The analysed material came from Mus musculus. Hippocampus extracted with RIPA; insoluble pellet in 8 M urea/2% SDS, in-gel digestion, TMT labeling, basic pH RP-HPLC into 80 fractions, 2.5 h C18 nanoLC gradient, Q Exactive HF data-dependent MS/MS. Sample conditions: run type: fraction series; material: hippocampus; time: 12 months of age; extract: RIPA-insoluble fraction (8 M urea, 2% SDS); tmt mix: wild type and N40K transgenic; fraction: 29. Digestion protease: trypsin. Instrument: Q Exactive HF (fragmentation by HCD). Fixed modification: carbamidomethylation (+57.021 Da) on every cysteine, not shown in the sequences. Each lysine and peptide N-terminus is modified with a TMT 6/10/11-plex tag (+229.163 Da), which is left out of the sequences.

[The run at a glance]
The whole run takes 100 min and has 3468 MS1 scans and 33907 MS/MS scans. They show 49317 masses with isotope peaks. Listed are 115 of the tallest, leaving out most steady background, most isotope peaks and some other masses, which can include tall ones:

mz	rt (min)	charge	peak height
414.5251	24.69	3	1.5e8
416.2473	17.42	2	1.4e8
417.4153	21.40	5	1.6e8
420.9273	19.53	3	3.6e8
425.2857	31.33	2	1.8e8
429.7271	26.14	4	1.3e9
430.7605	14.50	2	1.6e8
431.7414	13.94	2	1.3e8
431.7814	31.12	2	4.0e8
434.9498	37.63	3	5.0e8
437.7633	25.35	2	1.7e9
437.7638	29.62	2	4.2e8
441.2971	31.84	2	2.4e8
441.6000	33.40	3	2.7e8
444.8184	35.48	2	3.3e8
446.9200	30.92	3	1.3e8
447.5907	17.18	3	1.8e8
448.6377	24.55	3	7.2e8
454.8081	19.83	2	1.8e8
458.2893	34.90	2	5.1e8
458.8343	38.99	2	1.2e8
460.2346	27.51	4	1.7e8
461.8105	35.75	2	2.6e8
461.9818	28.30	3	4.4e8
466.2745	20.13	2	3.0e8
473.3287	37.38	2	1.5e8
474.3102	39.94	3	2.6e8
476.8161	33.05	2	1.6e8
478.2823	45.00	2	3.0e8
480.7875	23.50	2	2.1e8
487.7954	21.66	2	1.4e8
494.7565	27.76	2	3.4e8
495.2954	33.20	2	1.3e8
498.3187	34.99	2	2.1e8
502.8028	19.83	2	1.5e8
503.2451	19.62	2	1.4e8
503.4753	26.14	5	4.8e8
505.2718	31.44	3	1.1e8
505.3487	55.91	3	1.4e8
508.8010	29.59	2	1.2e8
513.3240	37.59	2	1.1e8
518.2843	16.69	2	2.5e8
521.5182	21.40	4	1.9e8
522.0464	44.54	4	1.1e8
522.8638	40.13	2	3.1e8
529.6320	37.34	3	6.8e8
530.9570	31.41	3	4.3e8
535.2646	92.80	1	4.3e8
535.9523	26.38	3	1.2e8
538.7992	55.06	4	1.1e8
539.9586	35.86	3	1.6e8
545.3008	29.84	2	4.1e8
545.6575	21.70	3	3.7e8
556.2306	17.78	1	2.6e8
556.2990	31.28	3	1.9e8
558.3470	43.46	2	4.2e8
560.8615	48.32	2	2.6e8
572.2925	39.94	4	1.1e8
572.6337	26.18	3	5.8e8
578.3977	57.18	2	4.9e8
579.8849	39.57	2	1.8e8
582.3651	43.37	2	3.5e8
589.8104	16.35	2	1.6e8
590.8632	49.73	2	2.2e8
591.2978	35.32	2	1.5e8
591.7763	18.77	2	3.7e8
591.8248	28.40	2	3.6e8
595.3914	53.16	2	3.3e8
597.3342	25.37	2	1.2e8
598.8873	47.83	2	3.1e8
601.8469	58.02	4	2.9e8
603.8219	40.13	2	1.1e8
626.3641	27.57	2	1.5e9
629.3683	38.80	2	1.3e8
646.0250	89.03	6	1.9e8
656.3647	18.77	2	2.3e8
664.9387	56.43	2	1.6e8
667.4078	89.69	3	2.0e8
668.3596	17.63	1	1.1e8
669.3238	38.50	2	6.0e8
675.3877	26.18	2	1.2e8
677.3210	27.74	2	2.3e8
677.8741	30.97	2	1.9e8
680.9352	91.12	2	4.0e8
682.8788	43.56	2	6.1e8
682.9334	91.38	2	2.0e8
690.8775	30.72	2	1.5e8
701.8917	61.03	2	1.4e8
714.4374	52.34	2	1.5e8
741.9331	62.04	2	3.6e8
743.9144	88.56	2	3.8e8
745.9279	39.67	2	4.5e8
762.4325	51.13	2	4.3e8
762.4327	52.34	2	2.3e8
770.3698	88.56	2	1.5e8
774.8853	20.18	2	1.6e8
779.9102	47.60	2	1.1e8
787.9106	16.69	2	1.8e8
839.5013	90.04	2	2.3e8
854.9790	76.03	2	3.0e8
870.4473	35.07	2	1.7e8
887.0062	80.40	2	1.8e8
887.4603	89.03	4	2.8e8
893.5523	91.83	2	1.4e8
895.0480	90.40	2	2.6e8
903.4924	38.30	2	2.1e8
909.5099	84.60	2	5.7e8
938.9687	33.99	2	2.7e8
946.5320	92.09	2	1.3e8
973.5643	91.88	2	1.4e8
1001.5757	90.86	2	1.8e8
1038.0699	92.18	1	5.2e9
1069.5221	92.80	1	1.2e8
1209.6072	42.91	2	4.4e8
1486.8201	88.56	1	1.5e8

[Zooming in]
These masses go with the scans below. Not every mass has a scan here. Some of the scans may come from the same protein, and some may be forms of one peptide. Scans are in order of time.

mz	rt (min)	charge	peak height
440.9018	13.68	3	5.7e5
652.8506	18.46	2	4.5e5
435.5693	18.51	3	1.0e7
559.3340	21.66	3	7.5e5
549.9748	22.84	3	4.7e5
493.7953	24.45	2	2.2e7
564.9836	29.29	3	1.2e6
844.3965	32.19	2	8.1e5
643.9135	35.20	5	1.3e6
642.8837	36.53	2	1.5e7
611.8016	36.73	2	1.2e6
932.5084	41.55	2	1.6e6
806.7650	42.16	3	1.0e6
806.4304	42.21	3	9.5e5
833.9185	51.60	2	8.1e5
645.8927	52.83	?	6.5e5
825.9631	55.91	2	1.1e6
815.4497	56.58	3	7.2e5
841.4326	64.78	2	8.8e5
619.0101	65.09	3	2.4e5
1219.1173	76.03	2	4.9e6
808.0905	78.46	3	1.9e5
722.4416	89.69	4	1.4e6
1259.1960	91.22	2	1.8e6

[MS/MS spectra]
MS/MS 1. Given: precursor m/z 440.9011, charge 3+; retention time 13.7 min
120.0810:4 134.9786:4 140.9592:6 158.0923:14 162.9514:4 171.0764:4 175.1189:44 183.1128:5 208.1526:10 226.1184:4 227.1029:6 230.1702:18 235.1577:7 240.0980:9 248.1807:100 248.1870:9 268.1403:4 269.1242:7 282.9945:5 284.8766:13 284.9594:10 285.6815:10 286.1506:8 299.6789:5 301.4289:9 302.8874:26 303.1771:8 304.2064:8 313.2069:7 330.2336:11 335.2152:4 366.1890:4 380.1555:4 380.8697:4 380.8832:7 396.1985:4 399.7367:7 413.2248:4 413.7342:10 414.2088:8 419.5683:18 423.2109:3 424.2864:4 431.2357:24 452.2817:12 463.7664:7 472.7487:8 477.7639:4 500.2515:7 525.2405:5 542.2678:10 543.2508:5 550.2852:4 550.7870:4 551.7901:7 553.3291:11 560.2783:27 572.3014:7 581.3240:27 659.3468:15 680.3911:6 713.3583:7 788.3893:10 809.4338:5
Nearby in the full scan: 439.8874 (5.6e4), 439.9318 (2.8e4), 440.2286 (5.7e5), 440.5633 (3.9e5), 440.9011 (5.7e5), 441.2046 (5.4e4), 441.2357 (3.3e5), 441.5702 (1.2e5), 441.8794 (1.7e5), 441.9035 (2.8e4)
Assigned peaks: 175.1189 -> y1; 303.1771 -> y2; 431.2357 -> y3; 560.2783 -> y4; 659.3468 -> y5; 788.3893 -> y6; 472.7487 -> y7^2+; 158.0923 -> y1-17; 286.1506 -> y2-17; 413.2248 -> y3-18; 414.2088 -> y3-17; 542.2678 -> y4-18; 543.2508 -> y4-17; 419.5683 -> prec-64^3+; 230.1702 -> intact tag
Candidate: M(ox)REVEQQR (0.99)
From: Protein bassoon (Bsn, O88737)

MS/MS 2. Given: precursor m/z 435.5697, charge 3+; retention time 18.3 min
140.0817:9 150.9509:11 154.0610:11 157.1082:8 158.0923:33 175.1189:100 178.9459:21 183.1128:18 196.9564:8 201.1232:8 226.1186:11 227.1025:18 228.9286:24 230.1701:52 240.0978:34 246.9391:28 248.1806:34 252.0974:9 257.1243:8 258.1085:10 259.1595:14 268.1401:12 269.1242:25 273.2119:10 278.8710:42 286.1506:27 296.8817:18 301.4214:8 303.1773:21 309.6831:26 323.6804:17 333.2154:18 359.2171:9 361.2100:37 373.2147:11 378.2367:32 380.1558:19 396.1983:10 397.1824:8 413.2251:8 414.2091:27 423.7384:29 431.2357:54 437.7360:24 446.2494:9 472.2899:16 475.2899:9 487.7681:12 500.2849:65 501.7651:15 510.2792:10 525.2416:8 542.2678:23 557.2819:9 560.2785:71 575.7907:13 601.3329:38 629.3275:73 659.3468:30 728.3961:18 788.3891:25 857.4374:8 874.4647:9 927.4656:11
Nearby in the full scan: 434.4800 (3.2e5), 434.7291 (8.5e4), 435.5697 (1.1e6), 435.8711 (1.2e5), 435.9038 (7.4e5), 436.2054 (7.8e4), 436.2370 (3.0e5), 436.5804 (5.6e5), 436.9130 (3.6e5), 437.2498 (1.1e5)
Compared with scan 1, this peptide measures about 15.99 Da lighter. The peaks in common include that scan's y1, y2, y3, y4, y5 and y6.
Assigned peaks: 175.1189 -> y1; 303.1773 -> y2; 431.2357 -> y3; 560.2785 -> y4; 659.3468 -> y5; 788.3891 -> y6; 361.2100 -> b1; 259.1595 -> b2^2+; 323.6804 -> b3^2+; 373.2147 -> b4^2+; 874.4647 -> b5; 437.7360 -> b5^2+; 501.7651 -> b6^2+; 157.1082 -> y1-18; 158.0923 -> y1-17; 286.1506 -> y2-17; 413.2251 -> y3-18; 414.2091 -> y3-17; 542.2678 -> y4-18; 927.4656 -> y7-17; 500.2849 -> b2-17; 629.3275 -> b3-17; 728.3961 -> b4-17; 857.4374 -> b5-17; 557.2819 -> b7-17^2+; 333.2154 -> a1; 240.0978 -> int EQ-18; 257.1243 -> int QQ; 258.1085 -> int EQ; 230.1701 -> intact tag
Candidate: MREVEQQR (0.99)
From: Protein bassoon (Bsn, O88737)

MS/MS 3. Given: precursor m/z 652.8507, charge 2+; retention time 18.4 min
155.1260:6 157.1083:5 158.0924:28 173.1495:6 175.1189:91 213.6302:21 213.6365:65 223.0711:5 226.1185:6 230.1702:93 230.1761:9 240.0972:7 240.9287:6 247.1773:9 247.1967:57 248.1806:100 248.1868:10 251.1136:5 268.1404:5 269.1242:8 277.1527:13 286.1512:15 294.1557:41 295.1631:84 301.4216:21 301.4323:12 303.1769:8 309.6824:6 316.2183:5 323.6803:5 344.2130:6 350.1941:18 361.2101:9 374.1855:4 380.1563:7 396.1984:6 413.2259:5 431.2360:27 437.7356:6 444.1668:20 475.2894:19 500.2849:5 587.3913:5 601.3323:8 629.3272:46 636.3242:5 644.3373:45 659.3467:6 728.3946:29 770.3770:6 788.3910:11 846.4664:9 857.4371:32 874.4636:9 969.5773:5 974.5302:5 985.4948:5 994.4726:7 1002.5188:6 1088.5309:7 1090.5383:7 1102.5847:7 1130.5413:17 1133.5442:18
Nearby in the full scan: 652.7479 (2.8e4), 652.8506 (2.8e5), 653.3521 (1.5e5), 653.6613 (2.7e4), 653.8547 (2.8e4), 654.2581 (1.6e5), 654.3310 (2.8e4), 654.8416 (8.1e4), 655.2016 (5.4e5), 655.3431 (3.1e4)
Same neutral mass as scan 2, at another charge and at about the same time. Shared peaks include scan 2's b1, b5, b5^2+, y1, y2, y3, y5 and y6.
Assigned peaks: 175.1189 -> y1; 303.1769 -> y2; 431.2360 -> y3; 659.3467 -> y5; 788.3910 -> y6; 361.2101 -> b1; 874.4636 -> b5; 437.7356 -> b5^2+; 1002.5188 -> b6; 157.1083 -> y1-18; 158.0924 -> y1-17; 286.1512 -> y2-17; 413.2259 -> y3-18; 770.3770 -> y6-18; 500.2849 -> b2-17; 629.3272 -> b3-17; 728.3946 -> b4-17; 857.4371 -> b5-17; 985.4948 -> b6-17; 846.4664 -> a5; 974.5302 -> a6; 644.3373 -> prec-17^2+; 230.1702 -> intact tag
Candidate: MREVEQQR (0.99)
From: Protein bassoon (Bsn, O88737)

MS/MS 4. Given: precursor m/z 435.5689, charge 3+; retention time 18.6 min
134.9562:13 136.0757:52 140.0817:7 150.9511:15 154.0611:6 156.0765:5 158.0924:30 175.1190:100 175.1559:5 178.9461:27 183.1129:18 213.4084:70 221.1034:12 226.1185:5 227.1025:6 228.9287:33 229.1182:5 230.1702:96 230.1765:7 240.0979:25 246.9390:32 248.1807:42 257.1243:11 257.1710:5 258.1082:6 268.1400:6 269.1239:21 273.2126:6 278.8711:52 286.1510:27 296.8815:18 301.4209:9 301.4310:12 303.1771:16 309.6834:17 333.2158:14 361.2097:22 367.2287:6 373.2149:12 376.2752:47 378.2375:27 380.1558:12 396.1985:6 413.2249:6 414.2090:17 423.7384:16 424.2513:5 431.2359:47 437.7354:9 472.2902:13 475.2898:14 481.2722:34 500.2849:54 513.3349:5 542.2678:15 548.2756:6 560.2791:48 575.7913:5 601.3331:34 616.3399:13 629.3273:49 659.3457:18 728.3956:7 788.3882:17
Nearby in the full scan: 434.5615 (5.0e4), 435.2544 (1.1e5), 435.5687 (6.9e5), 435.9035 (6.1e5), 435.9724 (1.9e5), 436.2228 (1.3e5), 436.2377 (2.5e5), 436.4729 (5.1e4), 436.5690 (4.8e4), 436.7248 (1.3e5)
The same neutral mass as scan 3, at another charge and at about the same time. Recurring here: scan 3's b1, b5^2+, y1, y2, y3, y5 and y6.
Assigned peaks: 175.1190 -> y1; 303.1771 -> y2; 431.2359 -> y3; 560.2791 -> y4; 659.3457 -> y5; 788.3882 -> y6; 361.2097 -> b1; 373.2149 -> b4^2+; 437.7354 -> b5^2+; 158.0924 -> y1-17; 286.1510 -> y2-17; 413.2249 -> y3-18; 414.2090 -> y3-17; 542.2678 -> y4-18; 500.2849 -> b2-17; 629.3273 -> b3-17; 728.3956 -> b4-17; 333.2158 -> a1; 230.1702 -> intact tag
Candidate: MREVEQQR (0.99)
From: Protein bassoon (Bsn, O88737)

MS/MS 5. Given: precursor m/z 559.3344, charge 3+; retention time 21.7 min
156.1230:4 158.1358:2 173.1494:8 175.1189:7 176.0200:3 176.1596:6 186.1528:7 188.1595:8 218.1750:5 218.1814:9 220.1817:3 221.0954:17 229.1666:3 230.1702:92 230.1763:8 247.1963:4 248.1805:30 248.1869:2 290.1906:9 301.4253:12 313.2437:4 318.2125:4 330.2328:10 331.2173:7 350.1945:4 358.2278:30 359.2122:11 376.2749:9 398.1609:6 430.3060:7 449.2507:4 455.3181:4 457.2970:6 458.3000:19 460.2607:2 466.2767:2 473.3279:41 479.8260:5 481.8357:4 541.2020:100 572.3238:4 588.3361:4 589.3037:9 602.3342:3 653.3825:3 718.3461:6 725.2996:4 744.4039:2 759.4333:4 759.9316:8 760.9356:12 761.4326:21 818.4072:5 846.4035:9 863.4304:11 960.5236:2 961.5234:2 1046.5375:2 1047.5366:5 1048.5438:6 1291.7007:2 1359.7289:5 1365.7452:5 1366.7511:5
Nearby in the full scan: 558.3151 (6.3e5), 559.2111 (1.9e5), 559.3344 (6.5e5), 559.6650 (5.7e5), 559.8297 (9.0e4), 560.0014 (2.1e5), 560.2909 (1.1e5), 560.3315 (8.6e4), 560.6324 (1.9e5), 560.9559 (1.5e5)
Assigned peaks: 376.2749 -> y1; 473.3279 -> y2; 479.8260 -> y4^2+; 359.2122 -> b1; 460.2607 -> b2; 589.3037 -> b3; 718.3461 -> b4; 846.4035 -> b5; 602.3342 -> b6^2+; 455.3181 -> y2-18; 331.2173 -> a1; 818.4072 -> a5; 230.1702 -> intact tag
Candidate: ETEEQKPK (0.99)
From: Coiled-coil domain-containing protein 39 (Ccdc39, Q9D5Y1)

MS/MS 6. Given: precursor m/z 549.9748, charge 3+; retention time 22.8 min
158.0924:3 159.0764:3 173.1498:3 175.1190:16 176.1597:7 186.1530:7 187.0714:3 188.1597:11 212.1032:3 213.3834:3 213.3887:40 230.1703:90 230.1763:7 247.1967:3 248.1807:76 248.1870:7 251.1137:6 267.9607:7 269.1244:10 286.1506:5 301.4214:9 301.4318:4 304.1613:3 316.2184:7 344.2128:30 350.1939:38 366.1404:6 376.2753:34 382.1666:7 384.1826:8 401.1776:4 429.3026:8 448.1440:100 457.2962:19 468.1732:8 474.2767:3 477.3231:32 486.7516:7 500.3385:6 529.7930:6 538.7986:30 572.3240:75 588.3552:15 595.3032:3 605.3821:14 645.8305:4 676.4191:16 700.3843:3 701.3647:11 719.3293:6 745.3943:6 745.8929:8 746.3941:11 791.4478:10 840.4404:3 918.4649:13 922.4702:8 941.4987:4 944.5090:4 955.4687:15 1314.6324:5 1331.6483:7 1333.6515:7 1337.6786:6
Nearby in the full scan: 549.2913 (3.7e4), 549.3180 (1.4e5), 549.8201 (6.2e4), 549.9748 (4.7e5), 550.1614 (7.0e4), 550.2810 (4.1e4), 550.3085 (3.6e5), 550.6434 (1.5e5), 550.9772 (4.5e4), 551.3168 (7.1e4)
Assigned peaks: 376.2753 -> y1; 477.3231 -> y2; 605.3821 -> y3; 676.4191 -> y4; 791.4478 -> y5; 474.2767 -> y6^2+; 538.7986 -> y7^2+; 344.2128 -> b1; 457.2962 -> b2; 572.3240 -> b3; 701.3647 -> b4; 486.7516 -> b6^2+; 588.3552 -> y3-17; 529.7930 -> y7-18^2+; 840.4404 -> b5-17; 955.4687 -> b6-17; 316.2184 -> a1; 429.3026 -> a2; 401.1776 -> int DER; 230.1703 -> intact tag
Candidate: NLDERDAQTK (0.99)
From: CBY1-interacting BAR domain-containing protein 1 (Cibar1, Q8BP22)

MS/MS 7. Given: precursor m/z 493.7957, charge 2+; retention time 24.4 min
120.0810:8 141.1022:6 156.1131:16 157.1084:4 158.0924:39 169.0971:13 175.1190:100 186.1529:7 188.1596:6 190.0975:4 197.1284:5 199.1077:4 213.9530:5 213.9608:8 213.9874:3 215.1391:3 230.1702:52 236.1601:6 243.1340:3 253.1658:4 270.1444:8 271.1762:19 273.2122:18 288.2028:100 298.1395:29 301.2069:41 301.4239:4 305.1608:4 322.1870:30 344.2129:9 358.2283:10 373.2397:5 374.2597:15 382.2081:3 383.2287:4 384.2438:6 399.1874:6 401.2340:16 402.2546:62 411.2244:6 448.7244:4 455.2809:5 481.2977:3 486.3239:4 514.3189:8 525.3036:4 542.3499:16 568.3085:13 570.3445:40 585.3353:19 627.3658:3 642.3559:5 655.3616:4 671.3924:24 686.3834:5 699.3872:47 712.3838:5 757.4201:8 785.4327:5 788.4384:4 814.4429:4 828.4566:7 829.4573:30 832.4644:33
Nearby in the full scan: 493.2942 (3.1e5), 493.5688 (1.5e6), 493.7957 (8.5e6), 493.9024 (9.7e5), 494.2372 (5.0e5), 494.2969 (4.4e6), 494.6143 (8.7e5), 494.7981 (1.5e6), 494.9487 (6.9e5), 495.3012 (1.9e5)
Assigned peaks: 175.1190 -> y1; 288.2028 -> y2; 585.3353 -> y5; 686.3834 -> y6; 301.2069 -> b1; 402.2546 -> b2; 570.3445 -> b4; 699.3872 -> b5; 157.1084 -> y1-18; 158.0924 -> y1-17; 271.1762 -> y2-17; 568.3085 -> y5-17; 384.2438 -> b2-18; 481.2977 -> b3-18; 273.2122 -> a1; 374.2597 -> a2; 542.3499 -> a4; 671.3924 -> a5; 141.1022 -> int PA-28; 169.0971 -> int PA; 199.1077 -> int TP; 215.1391 -> int EL-28; 243.1340 -> int EL; 270.1444 -> int TPA; 298.1395 -> int PAE; 399.1874 -> int TPAE; 411.2244 -> int PAEL; 230.1702 -> intact tag
Candidate: ATPAELR (0.98)
From: Protein bassoon (Bsn, O88737)

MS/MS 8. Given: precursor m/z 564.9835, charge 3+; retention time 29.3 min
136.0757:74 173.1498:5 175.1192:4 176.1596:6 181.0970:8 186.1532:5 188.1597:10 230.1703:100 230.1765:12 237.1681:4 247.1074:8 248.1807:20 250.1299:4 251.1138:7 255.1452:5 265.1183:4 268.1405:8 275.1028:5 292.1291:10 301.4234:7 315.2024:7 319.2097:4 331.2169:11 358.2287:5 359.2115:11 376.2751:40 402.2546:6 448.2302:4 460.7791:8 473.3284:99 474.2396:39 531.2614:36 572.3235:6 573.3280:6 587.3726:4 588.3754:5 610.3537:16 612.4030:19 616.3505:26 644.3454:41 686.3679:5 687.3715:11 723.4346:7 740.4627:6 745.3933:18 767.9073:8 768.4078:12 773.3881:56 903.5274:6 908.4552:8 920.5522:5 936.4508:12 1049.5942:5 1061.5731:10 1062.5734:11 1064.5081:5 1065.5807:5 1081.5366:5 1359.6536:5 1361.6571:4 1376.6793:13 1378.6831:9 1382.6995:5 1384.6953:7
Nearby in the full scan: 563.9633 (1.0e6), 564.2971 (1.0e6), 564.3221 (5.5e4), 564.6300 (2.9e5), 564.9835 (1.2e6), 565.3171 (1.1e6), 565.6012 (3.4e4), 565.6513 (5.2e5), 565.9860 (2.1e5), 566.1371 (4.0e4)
Assigned peaks: 376.2751 -> y1; 473.3284 -> y2; 237.1681 -> y2^2+; 920.5522 -> y5; 460.7791 -> y5^2+; 1049.5942 -> y6; 610.3537 -> y8^2+; 359.2115 -> b1; 474.2396 -> b2; 531.2614 -> b3; 644.3454 -> b4; 773.3881 -> b5; 936.4508 -> b6; 1064.5081 -> b7; 612.4030 -> y3-17; 740.4627 -> y4-17; 903.5274 -> y5-17; 573.3280 -> y7-17^2+; 331.2169 -> a1; 616.3505 -> a4; 745.3933 -> a5; 908.4552 -> a6; 292.1291 -> int YQ; 448.2302 -> int YQR; 136.0757 -> imm(Y); 230.1703 -> intact tag
Candidate: EN(deam)GLEYQRPK (0.99)
From: Junctophilin-3 (Jph3, Q9ET77)

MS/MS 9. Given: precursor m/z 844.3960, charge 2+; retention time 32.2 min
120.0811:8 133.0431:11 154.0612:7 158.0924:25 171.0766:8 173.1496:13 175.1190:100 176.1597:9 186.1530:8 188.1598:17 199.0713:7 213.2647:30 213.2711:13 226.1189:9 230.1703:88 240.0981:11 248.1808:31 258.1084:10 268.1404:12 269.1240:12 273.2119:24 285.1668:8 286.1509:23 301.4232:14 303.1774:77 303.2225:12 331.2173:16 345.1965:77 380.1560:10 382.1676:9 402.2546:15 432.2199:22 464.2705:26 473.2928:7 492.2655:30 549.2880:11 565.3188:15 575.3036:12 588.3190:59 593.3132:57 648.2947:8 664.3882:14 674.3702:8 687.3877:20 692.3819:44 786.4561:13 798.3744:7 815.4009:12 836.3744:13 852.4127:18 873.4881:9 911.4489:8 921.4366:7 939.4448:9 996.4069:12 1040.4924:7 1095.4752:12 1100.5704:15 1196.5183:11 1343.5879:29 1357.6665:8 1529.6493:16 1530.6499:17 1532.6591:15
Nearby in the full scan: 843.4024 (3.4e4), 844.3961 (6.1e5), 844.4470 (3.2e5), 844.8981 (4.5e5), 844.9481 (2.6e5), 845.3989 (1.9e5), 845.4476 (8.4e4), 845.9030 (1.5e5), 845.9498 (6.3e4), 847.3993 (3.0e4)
Assigned peaks: 175.1190 -> y1; 303.1774 -> y2; 432.2199 -> y3; 648.2947 -> y5; 836.3744 -> y7; 996.4069 -> y8; 1095.4752 -> y9; 1196.5183 -> y10; 1343.5879 -> y11; 345.1965 -> b1; 492.2655 -> b2; 593.3132 -> b3; 692.3819 -> b4; 852.4127 -> b5; 939.4448 -> b6; 1040.4924 -> b7; 158.0924 -> y1-17; 285.1668 -> y2-18; 286.1509 -> y2-17; 575.3036 -> b3-18; 674.3702 -> b4-18; 921.4366 -> b6-18; 464.2705 -> a2; 565.3188 -> a3; 664.3882 -> a4; 911.4489 -> a6; 240.0981 -> int EQ-18; 258.1084 -> int EQ; 120.0811 -> imm(F); 133.0431 -> imm(C(cam)); 230.1703 -> intact tag
Candidate: DFTVCSTSEEQR (0.99)
From: Rho guanine nucleotide exchange factor 28 (Arhgef28, P97433)

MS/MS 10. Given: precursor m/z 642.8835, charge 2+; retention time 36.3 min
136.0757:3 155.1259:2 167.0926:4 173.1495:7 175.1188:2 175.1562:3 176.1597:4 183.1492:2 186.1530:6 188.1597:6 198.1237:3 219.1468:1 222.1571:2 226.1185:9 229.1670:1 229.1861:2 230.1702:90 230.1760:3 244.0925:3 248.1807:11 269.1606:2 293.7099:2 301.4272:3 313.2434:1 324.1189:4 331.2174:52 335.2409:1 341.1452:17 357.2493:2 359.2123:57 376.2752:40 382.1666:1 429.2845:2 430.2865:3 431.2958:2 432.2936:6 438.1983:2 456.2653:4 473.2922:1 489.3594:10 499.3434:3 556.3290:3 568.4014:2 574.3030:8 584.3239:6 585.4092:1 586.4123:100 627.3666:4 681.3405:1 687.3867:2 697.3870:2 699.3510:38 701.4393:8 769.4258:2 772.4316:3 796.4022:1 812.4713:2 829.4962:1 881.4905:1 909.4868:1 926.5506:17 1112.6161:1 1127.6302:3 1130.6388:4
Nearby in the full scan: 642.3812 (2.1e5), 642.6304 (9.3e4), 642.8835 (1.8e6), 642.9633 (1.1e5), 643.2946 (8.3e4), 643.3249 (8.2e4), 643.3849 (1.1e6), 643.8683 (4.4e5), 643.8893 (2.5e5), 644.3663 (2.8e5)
Assigned peaks: 376.2752 -> y1; 489.3594 -> y2; 586.4123 -> y3; 701.4393 -> y4; 829.4962 -> y5; 926.5506 -> y6; 359.2123 -> b1; 456.2653 -> b2; 584.3239 -> b3; 699.3510 -> b4; 796.4022 -> b5; 909.4868 -> b6; 568.4014 -> y3-18; 812.4713 -> y5-17; 681.3405 -> b4-18; 331.2174 -> a1; 556.3290 -> a3; 881.4905 -> a6; 198.1237 -> int PQ-28; 226.1185 -> int PQ; 244.0925 -> int QD; 341.1452 -> int PQD; 438.1983 -> int PQDP; 230.1702 -> intact tag
Candidate: EPQDPLK (0.99)
From: Protein bassoon (Bsn, O88737)

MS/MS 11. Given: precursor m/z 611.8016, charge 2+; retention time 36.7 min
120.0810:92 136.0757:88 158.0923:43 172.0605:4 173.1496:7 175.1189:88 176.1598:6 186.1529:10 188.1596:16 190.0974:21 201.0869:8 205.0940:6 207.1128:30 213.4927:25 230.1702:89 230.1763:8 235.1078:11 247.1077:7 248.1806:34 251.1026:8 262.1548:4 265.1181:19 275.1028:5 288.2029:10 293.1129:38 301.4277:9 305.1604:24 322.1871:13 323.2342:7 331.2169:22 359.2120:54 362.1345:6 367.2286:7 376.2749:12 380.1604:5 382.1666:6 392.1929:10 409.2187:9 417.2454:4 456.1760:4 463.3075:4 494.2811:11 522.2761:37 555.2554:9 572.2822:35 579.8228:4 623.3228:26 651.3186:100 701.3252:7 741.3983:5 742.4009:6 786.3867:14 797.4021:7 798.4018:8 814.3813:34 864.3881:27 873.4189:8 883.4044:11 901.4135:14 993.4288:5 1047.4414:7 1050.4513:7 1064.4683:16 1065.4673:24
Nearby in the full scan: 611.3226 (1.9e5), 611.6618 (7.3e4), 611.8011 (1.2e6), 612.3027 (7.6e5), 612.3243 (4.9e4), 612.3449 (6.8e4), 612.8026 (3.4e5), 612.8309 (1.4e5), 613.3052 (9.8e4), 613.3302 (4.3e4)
Assigned peaks: 175.1189 -> y1; 322.1871 -> y2; 409.2187 -> y3; 572.2822 -> y4; 701.3252 -> y5; 864.3881 -> y6; 359.2120 -> b1; 522.2761 -> b2; 651.3186 -> b3; 814.3813 -> b4; 901.4135 -> b5; 158.0923 -> y1-17; 305.1604 -> y2-17; 392.1929 -> y3-17; 555.2554 -> y4-17; 883.4044 -> b5-18; 331.2169 -> a1; 494.2811 -> a2; 623.3228 -> a3; 786.3867 -> a4; 873.4189 -> a5; 207.1128 -> int SF-28; 235.1078 -> int SF; 251.1026 -> int YS; 265.1181 -> int YE-28; 275.1028 -> int YE-18; 293.1129 -> int YE; 456.1760 -> int YEY; 120.0810 -> imm(F); 136.0757 -> imm(Y); 230.1702 -> intact tag
Candidate: EYEYSFR (0.99)
From: Multivesicular body subunit 12B (Mvb12b, Q6KAU4)

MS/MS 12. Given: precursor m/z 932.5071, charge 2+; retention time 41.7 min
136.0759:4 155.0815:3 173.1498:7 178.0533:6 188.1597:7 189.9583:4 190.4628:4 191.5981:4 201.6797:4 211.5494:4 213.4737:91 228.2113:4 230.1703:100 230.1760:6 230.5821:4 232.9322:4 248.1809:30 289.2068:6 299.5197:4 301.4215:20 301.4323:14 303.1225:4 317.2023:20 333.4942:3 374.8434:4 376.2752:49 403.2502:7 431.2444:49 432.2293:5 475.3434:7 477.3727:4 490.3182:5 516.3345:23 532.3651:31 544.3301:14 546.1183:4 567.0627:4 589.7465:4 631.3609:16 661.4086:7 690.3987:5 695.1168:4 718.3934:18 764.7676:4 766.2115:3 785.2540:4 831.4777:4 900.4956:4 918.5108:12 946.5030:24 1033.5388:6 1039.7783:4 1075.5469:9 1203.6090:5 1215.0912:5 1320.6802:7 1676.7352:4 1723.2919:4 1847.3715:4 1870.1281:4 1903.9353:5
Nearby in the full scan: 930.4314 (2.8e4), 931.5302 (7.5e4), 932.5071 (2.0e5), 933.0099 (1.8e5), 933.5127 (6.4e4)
Assigned peaks: 376.2752 -> y1; 475.3434 -> y2; 532.3651 -> y3; 661.4086 -> y4; 918.5108 -> y6; 1033.5388 -> y7; 1320.6802 -> y10; 317.2023 -> b1; 431.2444 -> b2; 544.3301 -> b3; 631.3609 -> b4; 718.3934 -> b5; 831.4777 -> b6; 946.5030 -> b7; 1075.5469 -> b8; 1203.6090 -> b9; 900.4956 -> y6-18; 289.2068 -> a1; 403.2502 -> a2; 516.3345 -> a3; 690.3987 -> a5; 230.1703 -> intact tag
Candidate: SNISSLDEQEGVK (0.99)
From: Gamma-glutamylcyclotransferase (Ggct, Q9D7X8)

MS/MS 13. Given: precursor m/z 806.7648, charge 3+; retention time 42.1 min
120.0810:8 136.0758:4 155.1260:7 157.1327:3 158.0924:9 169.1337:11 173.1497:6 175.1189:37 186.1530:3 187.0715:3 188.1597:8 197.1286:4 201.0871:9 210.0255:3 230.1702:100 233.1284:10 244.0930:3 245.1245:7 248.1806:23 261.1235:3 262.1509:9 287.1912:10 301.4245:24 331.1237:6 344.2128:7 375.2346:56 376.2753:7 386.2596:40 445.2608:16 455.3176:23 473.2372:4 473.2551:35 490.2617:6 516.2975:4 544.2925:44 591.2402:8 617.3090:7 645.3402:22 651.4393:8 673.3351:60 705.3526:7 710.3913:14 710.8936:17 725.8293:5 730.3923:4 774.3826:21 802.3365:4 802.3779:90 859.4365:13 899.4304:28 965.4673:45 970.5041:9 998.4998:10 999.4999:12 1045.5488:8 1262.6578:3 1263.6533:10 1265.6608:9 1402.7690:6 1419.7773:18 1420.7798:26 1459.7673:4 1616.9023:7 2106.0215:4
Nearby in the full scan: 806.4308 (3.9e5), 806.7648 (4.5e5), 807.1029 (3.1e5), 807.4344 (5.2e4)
Assigned peaks: 175.1189 -> y1; 262.1509 -> y2; 375.2346 -> y3; 490.2617 -> y4; 705.3526 -> y6; 965.4673 -> y8; 1419.7773 -> y10; 710.3913 -> y10^2+; 287.1912 -> b1; 344.2128 -> b2; 473.2551 -> b3; 544.2925 -> b4; 673.3351 -> b5; 802.3779 -> b6; 899.4304 -> b7; 998.4998 -> b8; 158.0924 -> y1-17; 245.1245 -> y2-17; 473.2372 -> y4-17; 445.2608 -> a3; 516.2975 -> a4; 645.3402 -> a5; 774.3826 -> a6; 970.5041 -> a8; 169.1337 -> int PV-28; 187.0715 -> int GE; 197.1286 -> int PV; 201.0871 -> int EA; 233.1284 -> int PY-28; 244.0930 -> int QD; 261.1235 -> int PY; 331.1237 -> int SQD; 455.3176 -> int PK; 591.2402 -> int PYSQD; 651.4393 -> int PVPK; 136.0758 -> imm(Y); 230.1702 -> intact tag; 710.8936 -> y10^2+ isotope; 999.4999 -> b8 isotope; 1420.7798 -> y10 isotope
Candidate: GGEAEEPVPKPYSQDLSR isolated at M+1 (0.99)
From: Protein bassoon (Bsn, O88737)

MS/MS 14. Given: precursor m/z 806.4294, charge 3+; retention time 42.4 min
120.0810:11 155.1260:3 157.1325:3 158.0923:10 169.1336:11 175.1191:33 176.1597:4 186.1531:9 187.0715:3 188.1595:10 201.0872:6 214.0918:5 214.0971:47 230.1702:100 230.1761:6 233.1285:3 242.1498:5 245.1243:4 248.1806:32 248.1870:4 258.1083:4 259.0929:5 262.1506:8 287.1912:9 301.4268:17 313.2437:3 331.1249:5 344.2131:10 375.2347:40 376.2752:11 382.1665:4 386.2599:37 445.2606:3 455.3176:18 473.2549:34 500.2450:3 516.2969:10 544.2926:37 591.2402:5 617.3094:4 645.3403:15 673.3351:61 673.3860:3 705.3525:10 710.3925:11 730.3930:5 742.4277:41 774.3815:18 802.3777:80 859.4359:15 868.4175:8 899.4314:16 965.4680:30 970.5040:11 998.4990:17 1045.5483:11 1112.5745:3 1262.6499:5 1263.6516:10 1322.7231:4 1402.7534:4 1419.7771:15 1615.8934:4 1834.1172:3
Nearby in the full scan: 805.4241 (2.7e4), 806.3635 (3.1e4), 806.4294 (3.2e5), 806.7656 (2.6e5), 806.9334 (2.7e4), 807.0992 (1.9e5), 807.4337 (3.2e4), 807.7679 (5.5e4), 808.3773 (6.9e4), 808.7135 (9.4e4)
Assigned peaks: 175.1191 -> y1; 262.1506 -> y2; 375.2347 -> y3; 705.3525 -> y6; 868.4175 -> y7; 965.4680 -> y8; 1322.7231 -> y9; 1419.7771 -> y10; 710.3925 -> y10^2+; 1615.8934 -> y12; 287.1912 -> b1; 344.2131 -> b2; 473.2549 -> b3; 544.2926 -> b4; 673.3351 -> b5; 802.3777 -> b6; 899.4314 -> b7; 998.4990 -> b8; 158.0923 -> y1-17; 245.1243 -> y2-17; 1402.7534 -> y10-17; 445.2606 -> a3; 516.2969 -> a4; 645.3403 -> a5; 774.3815 -> a6; 970.5040 -> a8; 187.0715 -> int GE; 201.0872 -> int EA; 258.1083 -> int GEA; 259.0929 -> int EE; 331.1249 -> int SQD; 455.3176 -> int PK; 591.2402 -> int PYSQD; 230.1702 -> intact tag
Candidate: GGEAEEPVPKPYSQDLSR (0.99)
From: Protein bassoon (Bsn, O88737)

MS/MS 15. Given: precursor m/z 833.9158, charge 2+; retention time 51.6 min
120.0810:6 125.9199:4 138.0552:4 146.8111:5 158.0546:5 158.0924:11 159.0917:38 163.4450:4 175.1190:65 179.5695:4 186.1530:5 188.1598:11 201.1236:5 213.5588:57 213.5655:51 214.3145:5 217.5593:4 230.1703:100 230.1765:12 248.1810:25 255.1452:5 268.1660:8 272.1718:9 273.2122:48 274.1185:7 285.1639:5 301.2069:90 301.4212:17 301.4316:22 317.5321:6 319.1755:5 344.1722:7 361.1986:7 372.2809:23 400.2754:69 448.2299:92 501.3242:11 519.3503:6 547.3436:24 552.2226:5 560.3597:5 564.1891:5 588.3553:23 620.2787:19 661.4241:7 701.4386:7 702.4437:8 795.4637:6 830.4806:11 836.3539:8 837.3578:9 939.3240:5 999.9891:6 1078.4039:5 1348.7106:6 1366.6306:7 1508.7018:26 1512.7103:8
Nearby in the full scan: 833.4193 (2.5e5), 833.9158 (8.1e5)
Assigned peaks: 175.1190 -> y1; 361.1986 -> y2; 448.2299 -> y3; 620.2787 -> y5; 836.3539 -> y7; 301.2069 -> b1; 400.2754 -> b2; 501.3242 -> b3; 588.3553 -> b4; 701.4386 -> b5; 830.4806 -> b6; 158.0924 -> y1-17; 344.1722 -> y2-17; 273.2122 -> a1; 372.2809 -> a2; 560.3597 -> a4; 201.1236 -> int VT; 274.1185 -> int SW; 159.0917 -> imm(W); 230.1703 -> intact tag; 702.4437 -> b5 isotope; 837.3578 -> y7 isotope
Candidate: AVTSLESEGDSWR isolated at M+1 (0.99)
From: Rho guanine nucleotide exchange factor 28 (Arhgef28, P97433)

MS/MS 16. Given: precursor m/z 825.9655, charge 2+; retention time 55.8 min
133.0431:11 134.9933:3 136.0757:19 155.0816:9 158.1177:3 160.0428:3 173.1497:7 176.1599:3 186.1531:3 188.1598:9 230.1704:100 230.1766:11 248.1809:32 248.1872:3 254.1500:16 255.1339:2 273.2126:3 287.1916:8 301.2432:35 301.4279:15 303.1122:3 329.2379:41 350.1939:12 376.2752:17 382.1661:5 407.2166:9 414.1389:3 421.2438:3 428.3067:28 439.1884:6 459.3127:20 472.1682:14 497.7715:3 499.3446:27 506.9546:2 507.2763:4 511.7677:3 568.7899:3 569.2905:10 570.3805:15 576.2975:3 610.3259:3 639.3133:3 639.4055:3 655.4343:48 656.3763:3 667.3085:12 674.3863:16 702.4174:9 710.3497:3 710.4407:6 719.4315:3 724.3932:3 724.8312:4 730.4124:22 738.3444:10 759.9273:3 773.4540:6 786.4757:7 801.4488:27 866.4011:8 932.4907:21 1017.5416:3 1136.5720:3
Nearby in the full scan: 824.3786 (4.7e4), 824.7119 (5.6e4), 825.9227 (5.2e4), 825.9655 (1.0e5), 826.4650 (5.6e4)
Assigned peaks: 376.2752 -> y1; 719.4315 -> y4; 329.2379 -> b1; 428.3067 -> b2; 499.3446 -> b3; 570.3805 -> b4; 730.4124 -> b5; 801.4488 -> b6; 932.4907 -> b7; 459.3127 -> y2-64; 655.4343 -> y4-64; 786.4757 -> y5-64; 1017.5416 -> y7-64; 301.2432 -> a1; 702.4174 -> a5; 773.4540 -> a6; 303.1122 -> int AAC; 133.0431 -> imm(C(cam)); 230.1704 -> intact tag
Candidate: VVAACAMPVM(ox)K (0.99)
From: NADH-ubiquinone oxidoreductase 75 kDa subunit, mitochondrial (Ndufs1, Q91VD9)

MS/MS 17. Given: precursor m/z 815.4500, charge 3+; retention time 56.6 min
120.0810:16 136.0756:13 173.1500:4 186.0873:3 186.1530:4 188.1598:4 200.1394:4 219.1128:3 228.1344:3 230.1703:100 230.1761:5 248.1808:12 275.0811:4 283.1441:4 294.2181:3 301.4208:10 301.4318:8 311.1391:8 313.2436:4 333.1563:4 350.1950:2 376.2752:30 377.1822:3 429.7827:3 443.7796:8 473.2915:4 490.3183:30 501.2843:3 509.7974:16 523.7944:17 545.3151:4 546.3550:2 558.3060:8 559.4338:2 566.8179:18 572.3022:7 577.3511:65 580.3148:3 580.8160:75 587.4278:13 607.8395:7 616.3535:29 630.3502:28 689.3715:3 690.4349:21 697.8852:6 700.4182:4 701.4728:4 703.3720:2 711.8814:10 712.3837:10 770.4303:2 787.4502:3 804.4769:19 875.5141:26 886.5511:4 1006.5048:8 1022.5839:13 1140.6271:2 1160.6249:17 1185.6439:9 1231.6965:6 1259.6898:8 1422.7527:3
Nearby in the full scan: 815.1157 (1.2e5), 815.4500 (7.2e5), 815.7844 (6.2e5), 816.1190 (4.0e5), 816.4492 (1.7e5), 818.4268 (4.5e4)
Assigned peaks: 376.2752 -> y1; 490.3183 -> y2; 577.3511 -> y3; 690.4349 -> y4; 804.4769 -> y5; 875.5141 -> y6; 1022.5839 -> y7; 1185.6439 -> y8; 587.4278 -> b1; 294.2181 -> b1^2+; 701.4728 -> b2; 886.5511 -> b4; 443.7796 -> b4^2+; 523.7944 -> b5^2+; 1160.6249 -> b6; 580.8160 -> b6^2+; 1259.6898 -> b7; 630.3502 -> b7^2+; 1422.7527 -> b8; 711.8814 -> b8^2+; 473.2915 -> y2-17; 787.4502 -> y5-17; 572.3022 -> b6-17^2+; 703.3720 -> b8-17^2+; 559.4338 -> a1; 1231.6965 -> a7; 186.0873 -> int GQ; 200.1394 -> int NL-28; 219.1128 -> int FA; 228.1344 -> int NL; 275.0811 -> int CN; 283.1441 -> int YF-28; 311.1391 -> int YF; 333.1563 -> int FAN; 377.1822 -> int NVY; 120.0810 -> imm(F); 136.0756 -> imm(Y); 230.1703 -> intact tag; 712.3837 -> b8^2+ isotope
Candidate: KNGQCNVYFANLSNK (0.99)
From: Inward rectifier potassium channel 4 (Kcnj4, P52189)

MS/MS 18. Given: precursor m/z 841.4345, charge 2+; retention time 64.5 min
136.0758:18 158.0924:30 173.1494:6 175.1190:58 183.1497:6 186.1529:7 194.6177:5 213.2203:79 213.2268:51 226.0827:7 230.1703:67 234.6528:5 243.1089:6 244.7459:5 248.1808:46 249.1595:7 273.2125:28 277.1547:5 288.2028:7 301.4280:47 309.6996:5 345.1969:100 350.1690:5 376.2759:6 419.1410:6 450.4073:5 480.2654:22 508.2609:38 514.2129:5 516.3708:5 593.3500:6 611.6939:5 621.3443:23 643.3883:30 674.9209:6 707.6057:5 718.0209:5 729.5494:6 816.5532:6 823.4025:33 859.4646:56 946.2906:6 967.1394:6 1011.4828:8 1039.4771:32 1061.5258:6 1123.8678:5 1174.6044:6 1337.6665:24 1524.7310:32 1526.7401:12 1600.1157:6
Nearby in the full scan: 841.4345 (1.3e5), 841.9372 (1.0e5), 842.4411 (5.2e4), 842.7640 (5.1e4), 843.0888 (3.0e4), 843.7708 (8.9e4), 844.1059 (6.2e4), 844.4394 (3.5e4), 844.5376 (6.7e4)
Assigned peaks: 175.1190 -> y1; 288.2028 -> y2; 643.3883 -> y5; 859.4646 -> y7; 1061.5258 -> y9; 1174.6044 -> y10; 1337.6665 -> y11; 345.1969 -> b1; 508.2609 -> b2; 621.3443 -> b3; 823.4025 -> b5; 1039.4771 -> b7; 158.0924 -> y1-17; 480.2654 -> a2; 593.3500 -> a3; 1011.4828 -> a7; 243.1089 -> int NQ; 249.1595 -> int YL-28; 277.1547 -> int YL; 419.1410 -> int SDSE; 136.0758 -> imm(Y); 230.1703 -> intact tag
Candidate: DYLSDSELNQLR (0.99)
From: Protein bassoon (Bsn, O88737)

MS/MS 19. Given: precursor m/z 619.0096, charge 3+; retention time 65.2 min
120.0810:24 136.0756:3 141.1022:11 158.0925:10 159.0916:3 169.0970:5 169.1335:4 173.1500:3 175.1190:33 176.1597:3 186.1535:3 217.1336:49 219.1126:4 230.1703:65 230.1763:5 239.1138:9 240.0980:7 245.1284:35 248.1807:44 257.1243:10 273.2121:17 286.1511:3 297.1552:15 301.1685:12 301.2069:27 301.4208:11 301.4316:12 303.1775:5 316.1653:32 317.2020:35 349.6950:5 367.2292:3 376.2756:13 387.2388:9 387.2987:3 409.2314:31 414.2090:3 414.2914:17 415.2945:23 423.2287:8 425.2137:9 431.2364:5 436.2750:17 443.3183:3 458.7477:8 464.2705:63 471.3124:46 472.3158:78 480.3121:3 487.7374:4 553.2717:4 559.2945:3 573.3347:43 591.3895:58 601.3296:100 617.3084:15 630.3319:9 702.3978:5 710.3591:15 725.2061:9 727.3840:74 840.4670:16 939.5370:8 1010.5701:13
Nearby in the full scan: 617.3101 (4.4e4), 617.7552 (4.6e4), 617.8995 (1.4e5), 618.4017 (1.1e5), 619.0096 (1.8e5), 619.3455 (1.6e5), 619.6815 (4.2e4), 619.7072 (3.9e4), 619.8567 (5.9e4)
Assigned peaks: 175.1190 -> y1; 303.1775 -> y2; 431.2364 -> y3; 559.2945 -> y4; 630.3319 -> y5; 727.3840 -> y6; 840.4670 -> y7; 939.5370 -> y8; 1010.5701 -> y9; 317.2020 -> b1; 464.2705 -> b2; 601.3296 -> b3; 301.1685 -> b3^2+; 349.6950 -> b4^2+; 423.2287 -> b5^2+; 458.7477 -> b6^2+; 158.0925 -> y1-17; 286.1511 -> y2-17; 414.2090 -> y3-17; 710.3591 -> y6-17; 436.2750 -> a2; 573.3347 -> a3; 141.1022 -> int PA-28; 169.0970 -> int PA; 217.1336 -> int PF-28; 219.1126 -> int FA; 245.1284 -> int PF; 257.1243 -> int QQ; 297.1552 -> int PAQ; 316.1653 -> int PFA; 425.2137 -> int PAQQ; 553.2717 -> int PAQQQ; 120.0810 -> imm(F); 230.1703 -> intact tag
Candidate: SFHPFAVLPAQQQR (0.99)
From: Gasdermin-E (Gsdme, Q9Z2D3)

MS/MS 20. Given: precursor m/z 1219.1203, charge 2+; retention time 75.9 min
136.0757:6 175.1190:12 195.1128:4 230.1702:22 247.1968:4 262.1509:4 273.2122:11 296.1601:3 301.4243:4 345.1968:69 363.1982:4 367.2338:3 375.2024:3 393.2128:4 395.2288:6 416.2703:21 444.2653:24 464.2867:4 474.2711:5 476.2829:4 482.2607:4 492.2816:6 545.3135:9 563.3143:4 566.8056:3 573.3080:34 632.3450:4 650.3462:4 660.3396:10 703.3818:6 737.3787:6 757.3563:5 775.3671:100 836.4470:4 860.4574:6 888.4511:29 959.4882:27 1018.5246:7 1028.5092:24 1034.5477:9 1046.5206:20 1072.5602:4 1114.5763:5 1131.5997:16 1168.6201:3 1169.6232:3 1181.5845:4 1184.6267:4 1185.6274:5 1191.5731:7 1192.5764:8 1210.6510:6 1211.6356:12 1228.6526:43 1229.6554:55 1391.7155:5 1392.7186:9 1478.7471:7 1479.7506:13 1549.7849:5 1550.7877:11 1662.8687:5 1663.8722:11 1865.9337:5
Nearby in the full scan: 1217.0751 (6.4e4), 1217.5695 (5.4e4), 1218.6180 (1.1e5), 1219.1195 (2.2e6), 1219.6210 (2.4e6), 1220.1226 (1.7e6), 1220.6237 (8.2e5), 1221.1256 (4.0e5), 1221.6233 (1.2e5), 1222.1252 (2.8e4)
Assigned peaks: 175.1190 -> y1; 262.1509 -> y2; 363.1982 -> y3; 476.2829 -> y4; 563.3143 -> y5; 650.3462 -> y6; 737.3787 -> y7; 836.4470 -> y8; 1034.5477 -> y10; 1131.5997 -> y11; 1228.6526 -> y12; 1391.7155 -> y13; 1478.7471 -> y14; 1549.7849 -> y15; 1662.8687 -> y16; 345.1968 -> b1; 444.2653 -> b2; 573.3080 -> b3; 660.3396 -> b4; 775.3671 -> b5; 888.4511 -> b6; 959.4882 -> b7; 1046.5206 -> b8; 1114.5763 -> y11-17; 1210.6510 -> y12-18; 1211.6356 -> y12-17; 757.3563 -> b5-18; 1028.5092 -> b8-18; 1191.5731 -> b9-18; 416.2703 -> a2; 545.3135 -> a3; 632.3450 -> a4; 860.4574 -> a6; 1018.5246 -> a8; 195.1128 -> int PP; 296.1601 -> int PPT; 393.2128 -> int PPPT; 395.2288 -> int PPTV; 482.2607 -> int PPTVS; 492.2816 -> int PPPTV; 136.0757 -> imm(Y); 230.1702 -> intact tag; 1192.5764 -> b9-18 isotope; 1229.6554 -> y12 isotope; 1392.7186 -> y13 isotope
Candidate: DVESDLASYPPPTVSSSLTSR (0.99)
From: Protein bassoon (Bsn, O88737)

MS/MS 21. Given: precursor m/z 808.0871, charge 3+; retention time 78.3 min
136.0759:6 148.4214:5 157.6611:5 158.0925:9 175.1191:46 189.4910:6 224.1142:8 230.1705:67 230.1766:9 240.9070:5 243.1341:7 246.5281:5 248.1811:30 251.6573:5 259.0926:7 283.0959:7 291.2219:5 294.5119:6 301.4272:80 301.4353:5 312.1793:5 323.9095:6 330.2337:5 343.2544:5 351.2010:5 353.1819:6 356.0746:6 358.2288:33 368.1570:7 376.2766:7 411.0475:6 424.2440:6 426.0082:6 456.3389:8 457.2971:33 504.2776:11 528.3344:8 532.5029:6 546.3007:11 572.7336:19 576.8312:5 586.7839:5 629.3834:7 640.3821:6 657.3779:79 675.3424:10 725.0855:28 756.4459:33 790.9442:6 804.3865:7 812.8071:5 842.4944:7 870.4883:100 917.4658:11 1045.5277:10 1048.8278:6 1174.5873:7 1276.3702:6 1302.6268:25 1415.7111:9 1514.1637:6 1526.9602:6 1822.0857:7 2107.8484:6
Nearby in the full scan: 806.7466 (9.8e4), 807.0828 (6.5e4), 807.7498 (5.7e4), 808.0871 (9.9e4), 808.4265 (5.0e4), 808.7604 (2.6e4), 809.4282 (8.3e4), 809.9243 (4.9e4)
Assigned peaks: 175.1191 -> y1; 546.3007 -> y5; 675.3424 -> y6; 804.3865 -> y7; 917.4658 -> y8; 1045.5277 -> y9; 1302.6268 -> y11; 1415.7111 -> y12; 358.2288 -> b1; 457.2971 -> b2; 528.3344 -> b3; 657.3779 -> b4; 756.4459 -> b5; 870.4883 -> b6; 504.2776 -> b7^2+; 158.0925 -> y1-17; 330.2337 -> a1; 629.3834 -> a4; 842.4944 -> a6; 243.1341 -> int LE; 259.0926 -> int EE; 230.1705 -> intact tag
Candidate: QVAEVNHLEQQLEEANSVR (0.99)
From: Serine/threonine-protein kinase MRCK alpha (Cdc42bpa, Q3UU96)

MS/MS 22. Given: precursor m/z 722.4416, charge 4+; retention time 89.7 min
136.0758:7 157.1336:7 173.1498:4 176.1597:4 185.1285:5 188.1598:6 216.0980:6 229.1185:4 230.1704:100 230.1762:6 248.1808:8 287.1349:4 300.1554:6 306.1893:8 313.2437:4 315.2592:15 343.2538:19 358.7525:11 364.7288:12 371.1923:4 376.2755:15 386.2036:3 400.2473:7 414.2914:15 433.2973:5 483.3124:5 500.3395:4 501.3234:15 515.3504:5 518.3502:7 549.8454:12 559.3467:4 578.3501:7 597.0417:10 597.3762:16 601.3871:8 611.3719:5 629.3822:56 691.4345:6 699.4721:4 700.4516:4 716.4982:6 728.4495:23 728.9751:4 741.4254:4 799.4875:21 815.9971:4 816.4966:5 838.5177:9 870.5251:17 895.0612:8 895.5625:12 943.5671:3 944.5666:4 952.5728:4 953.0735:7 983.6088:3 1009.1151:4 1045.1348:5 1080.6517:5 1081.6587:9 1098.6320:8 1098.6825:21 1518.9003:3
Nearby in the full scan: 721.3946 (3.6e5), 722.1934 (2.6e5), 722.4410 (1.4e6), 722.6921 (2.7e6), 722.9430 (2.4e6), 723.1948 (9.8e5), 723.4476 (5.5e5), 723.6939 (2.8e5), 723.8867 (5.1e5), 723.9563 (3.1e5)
Assigned peaks: 376.2755 -> y1; 716.4982 -> y4; 358.7525 -> y4^2+; 1098.6825 -> y8; 549.8454 -> y8^2+; 838.5177 -> y11^2+; 559.3467 -> y11^3+; 895.0612 -> y12^2+; 597.0417 -> y12^3+; 952.5728 -> y13^2+; 1009.1151 -> y14^2+; 343.2538 -> b1; 414.2914 -> b2; 501.3234 -> b3; 629.3822 -> b4; 728.4495 -> b5; 799.4875 -> b6; 870.5251 -> b7; 983.6088 -> b8; 1098.6320 -> b9; 943.5671 -> b14^2+; 515.3504 -> y2-17; 699.4721 -> y4-17; 1081.6587 -> y8-17; 483.3124 -> b3-18; 611.3719 -> b4-18; 315.2592 -> a1; 601.3871 -> a4; 700.4516 -> a5; 157.1336 -> int AL-28; 185.1285 -> int AL; 216.0980 -> int SQ; 229.1185 -> int LD; 287.1349 -> int ASQ; 300.1554 -> int ALD; 371.1923 -> int AALD; 386.2036 -> int ASQV; 578.3501 -> int GYK; 691.4345 -> int LGYK; 136.0758 -> imm(Y); 230.1704 -> intact tag; 597.3762 -> y12^3+ isotope; 895.5625 -> y12^2+ isotope; 953.0735 -> y13^2+ isotope
Candidate: IASQVAALDLGYKPGVEAIRK (0.99)
From: NADH-ubiquinone oxidoreductase 75 kDa subunit, mitochondrial (Ndufs1, Q91VD9)

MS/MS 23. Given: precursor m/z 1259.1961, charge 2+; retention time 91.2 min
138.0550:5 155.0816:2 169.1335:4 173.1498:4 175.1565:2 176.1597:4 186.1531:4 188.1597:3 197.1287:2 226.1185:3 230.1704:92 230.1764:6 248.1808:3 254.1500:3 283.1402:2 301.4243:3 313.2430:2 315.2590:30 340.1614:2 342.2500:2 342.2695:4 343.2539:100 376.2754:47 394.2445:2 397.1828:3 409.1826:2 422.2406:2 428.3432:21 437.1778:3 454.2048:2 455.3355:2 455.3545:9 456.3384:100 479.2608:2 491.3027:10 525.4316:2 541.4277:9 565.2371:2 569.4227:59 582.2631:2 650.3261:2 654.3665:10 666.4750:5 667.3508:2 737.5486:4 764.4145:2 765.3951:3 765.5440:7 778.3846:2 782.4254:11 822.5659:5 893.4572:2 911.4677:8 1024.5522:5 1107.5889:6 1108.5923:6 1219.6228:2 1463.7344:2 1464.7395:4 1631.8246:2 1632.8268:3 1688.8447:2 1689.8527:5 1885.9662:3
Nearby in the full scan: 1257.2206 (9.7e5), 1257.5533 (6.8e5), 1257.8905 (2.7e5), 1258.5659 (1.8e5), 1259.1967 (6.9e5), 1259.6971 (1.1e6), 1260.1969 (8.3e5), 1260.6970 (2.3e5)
Assigned peaks: 376.2754 -> y1; 491.3027 -> y2; 654.3665 -> y3; 782.4254 -> y4; 911.4677 -> y5; 1024.5522 -> y6; 343.2539 -> b1; 456.3384 -> b2; 569.4227 -> b3; 666.4750 -> b4; 765.5440 -> b5; 822.5659 -> b6; 764.4145 -> y4-18; 765.3951 -> y4-17; 893.4572 -> y5-18; 1107.5889 -> y7-64; 1463.7344 -> y11-64; 1631.8246 -> y13-64; 1688.8447 -> y14-64; 315.2590 -> a1; 428.3432 -> a2; 541.4277 -> a3; 737.5486 -> a5; 155.0816 -> int GP; 169.1335 -> int PV-28; 197.1287 -> int PV; 226.1185 -> int GPA; 254.1500 -> int PVG; 283.1402 -> int GPAG; 397.1828 -> int PAGGN; 422.2406 -> int PVGPA; 479.2608 -> int PVGPAG; 230.1704 -> intact tag; 1108.5923 -> y7-64 isotope; 1464.7395 -> y11-64 isotope; 1632.8268 -> y13-64 isotope
Candidate: LILPVGPAGGNQM(ox)LEQYDK (0.99)
From: Protein-L-isoaspartate O-methyltransferase (Pcmt1, E0CYV0)

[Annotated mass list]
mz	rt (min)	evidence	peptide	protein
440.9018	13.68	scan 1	M(ox)REVEQQR	Bsn
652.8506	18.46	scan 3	MREVEQQR	Bsn
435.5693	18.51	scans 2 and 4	MREVEQQR	Bsn
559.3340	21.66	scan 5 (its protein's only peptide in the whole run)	ETEEQKPK	Ccdc39 (rests on one peptide)
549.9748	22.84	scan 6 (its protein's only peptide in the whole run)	NLDERDAQTK	Cibar1 (rests on one peptide)
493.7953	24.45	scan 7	ATPAELR	Bsn
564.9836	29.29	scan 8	EN(deam)GLEYQRPK	Jph3
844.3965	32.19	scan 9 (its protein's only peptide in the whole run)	DFTVCSTSEEQR	Arhgef28 (rests on one peptide)
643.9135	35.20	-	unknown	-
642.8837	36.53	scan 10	EPQDPLK	Bsn
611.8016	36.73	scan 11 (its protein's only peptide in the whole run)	EYEYSFR	Mvb12b (rests on one peptide)
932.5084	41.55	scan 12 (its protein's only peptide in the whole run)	SNISSLDEQEGVK	Ggct (rests on one peptide)
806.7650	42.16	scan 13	GGEAEEPVPKPYSQDLSR isolated at M+1	Bsn
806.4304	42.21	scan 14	GGEAEEPVPKPYSQDLSR	Bsn
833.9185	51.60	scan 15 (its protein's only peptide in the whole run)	AVTSLESEGDSWR isolated at M+1	Arhgef28 (rests on one peptide)
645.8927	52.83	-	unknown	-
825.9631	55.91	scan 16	VVAACAMPVM(ox)K	Ndufs1
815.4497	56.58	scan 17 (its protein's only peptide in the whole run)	KNGQCNVYFANLSNK	Kcnj4 (rests on one peptide)
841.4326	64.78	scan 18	DYLSDSELNQLR	Bsn
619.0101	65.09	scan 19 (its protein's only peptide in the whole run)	SFHPFAVLPAQQQR	Gsdme (rests on one peptide)
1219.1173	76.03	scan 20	DVESDLASYPPPTVSSSLTSR	Bsn
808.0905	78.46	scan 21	QVAEVNHLEQQLEEANSVR	Cdc42bpa
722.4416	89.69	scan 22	IASQVAALDLGYKPGVEAIRK	Ndufs1
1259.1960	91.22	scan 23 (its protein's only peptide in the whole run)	LILPVGPAGGNQM(ox)LEQYDK	Pcmt1 (rests on one peptide)

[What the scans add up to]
- Scans 1, 2, 3, 4, 7, 10, 13, 14, 18 and 20: 6 peptides of Protein bassoon (Bsn, O88737). These scans cover residues 671-688, 1069-1076, 1360-1366, 1849-1855, 3019-3030 and 3389-3409 of its 3942 residues.
- Scans 9 and 15: 2 peptides of Rho guanine nucleotide exchange factor 28 (Arhgef28, P97433). These scans cover residues 573-584 and 769-781 of its 1700 residues.
- Scans 16 and 22: 2 peptides of NADH-ubiquinone oxidoreductase 75 kDa subunit, mitochondrial (Ndufs1, Q91VD9). These scans cover residues 88-98 and 519-539 of its 727 residues.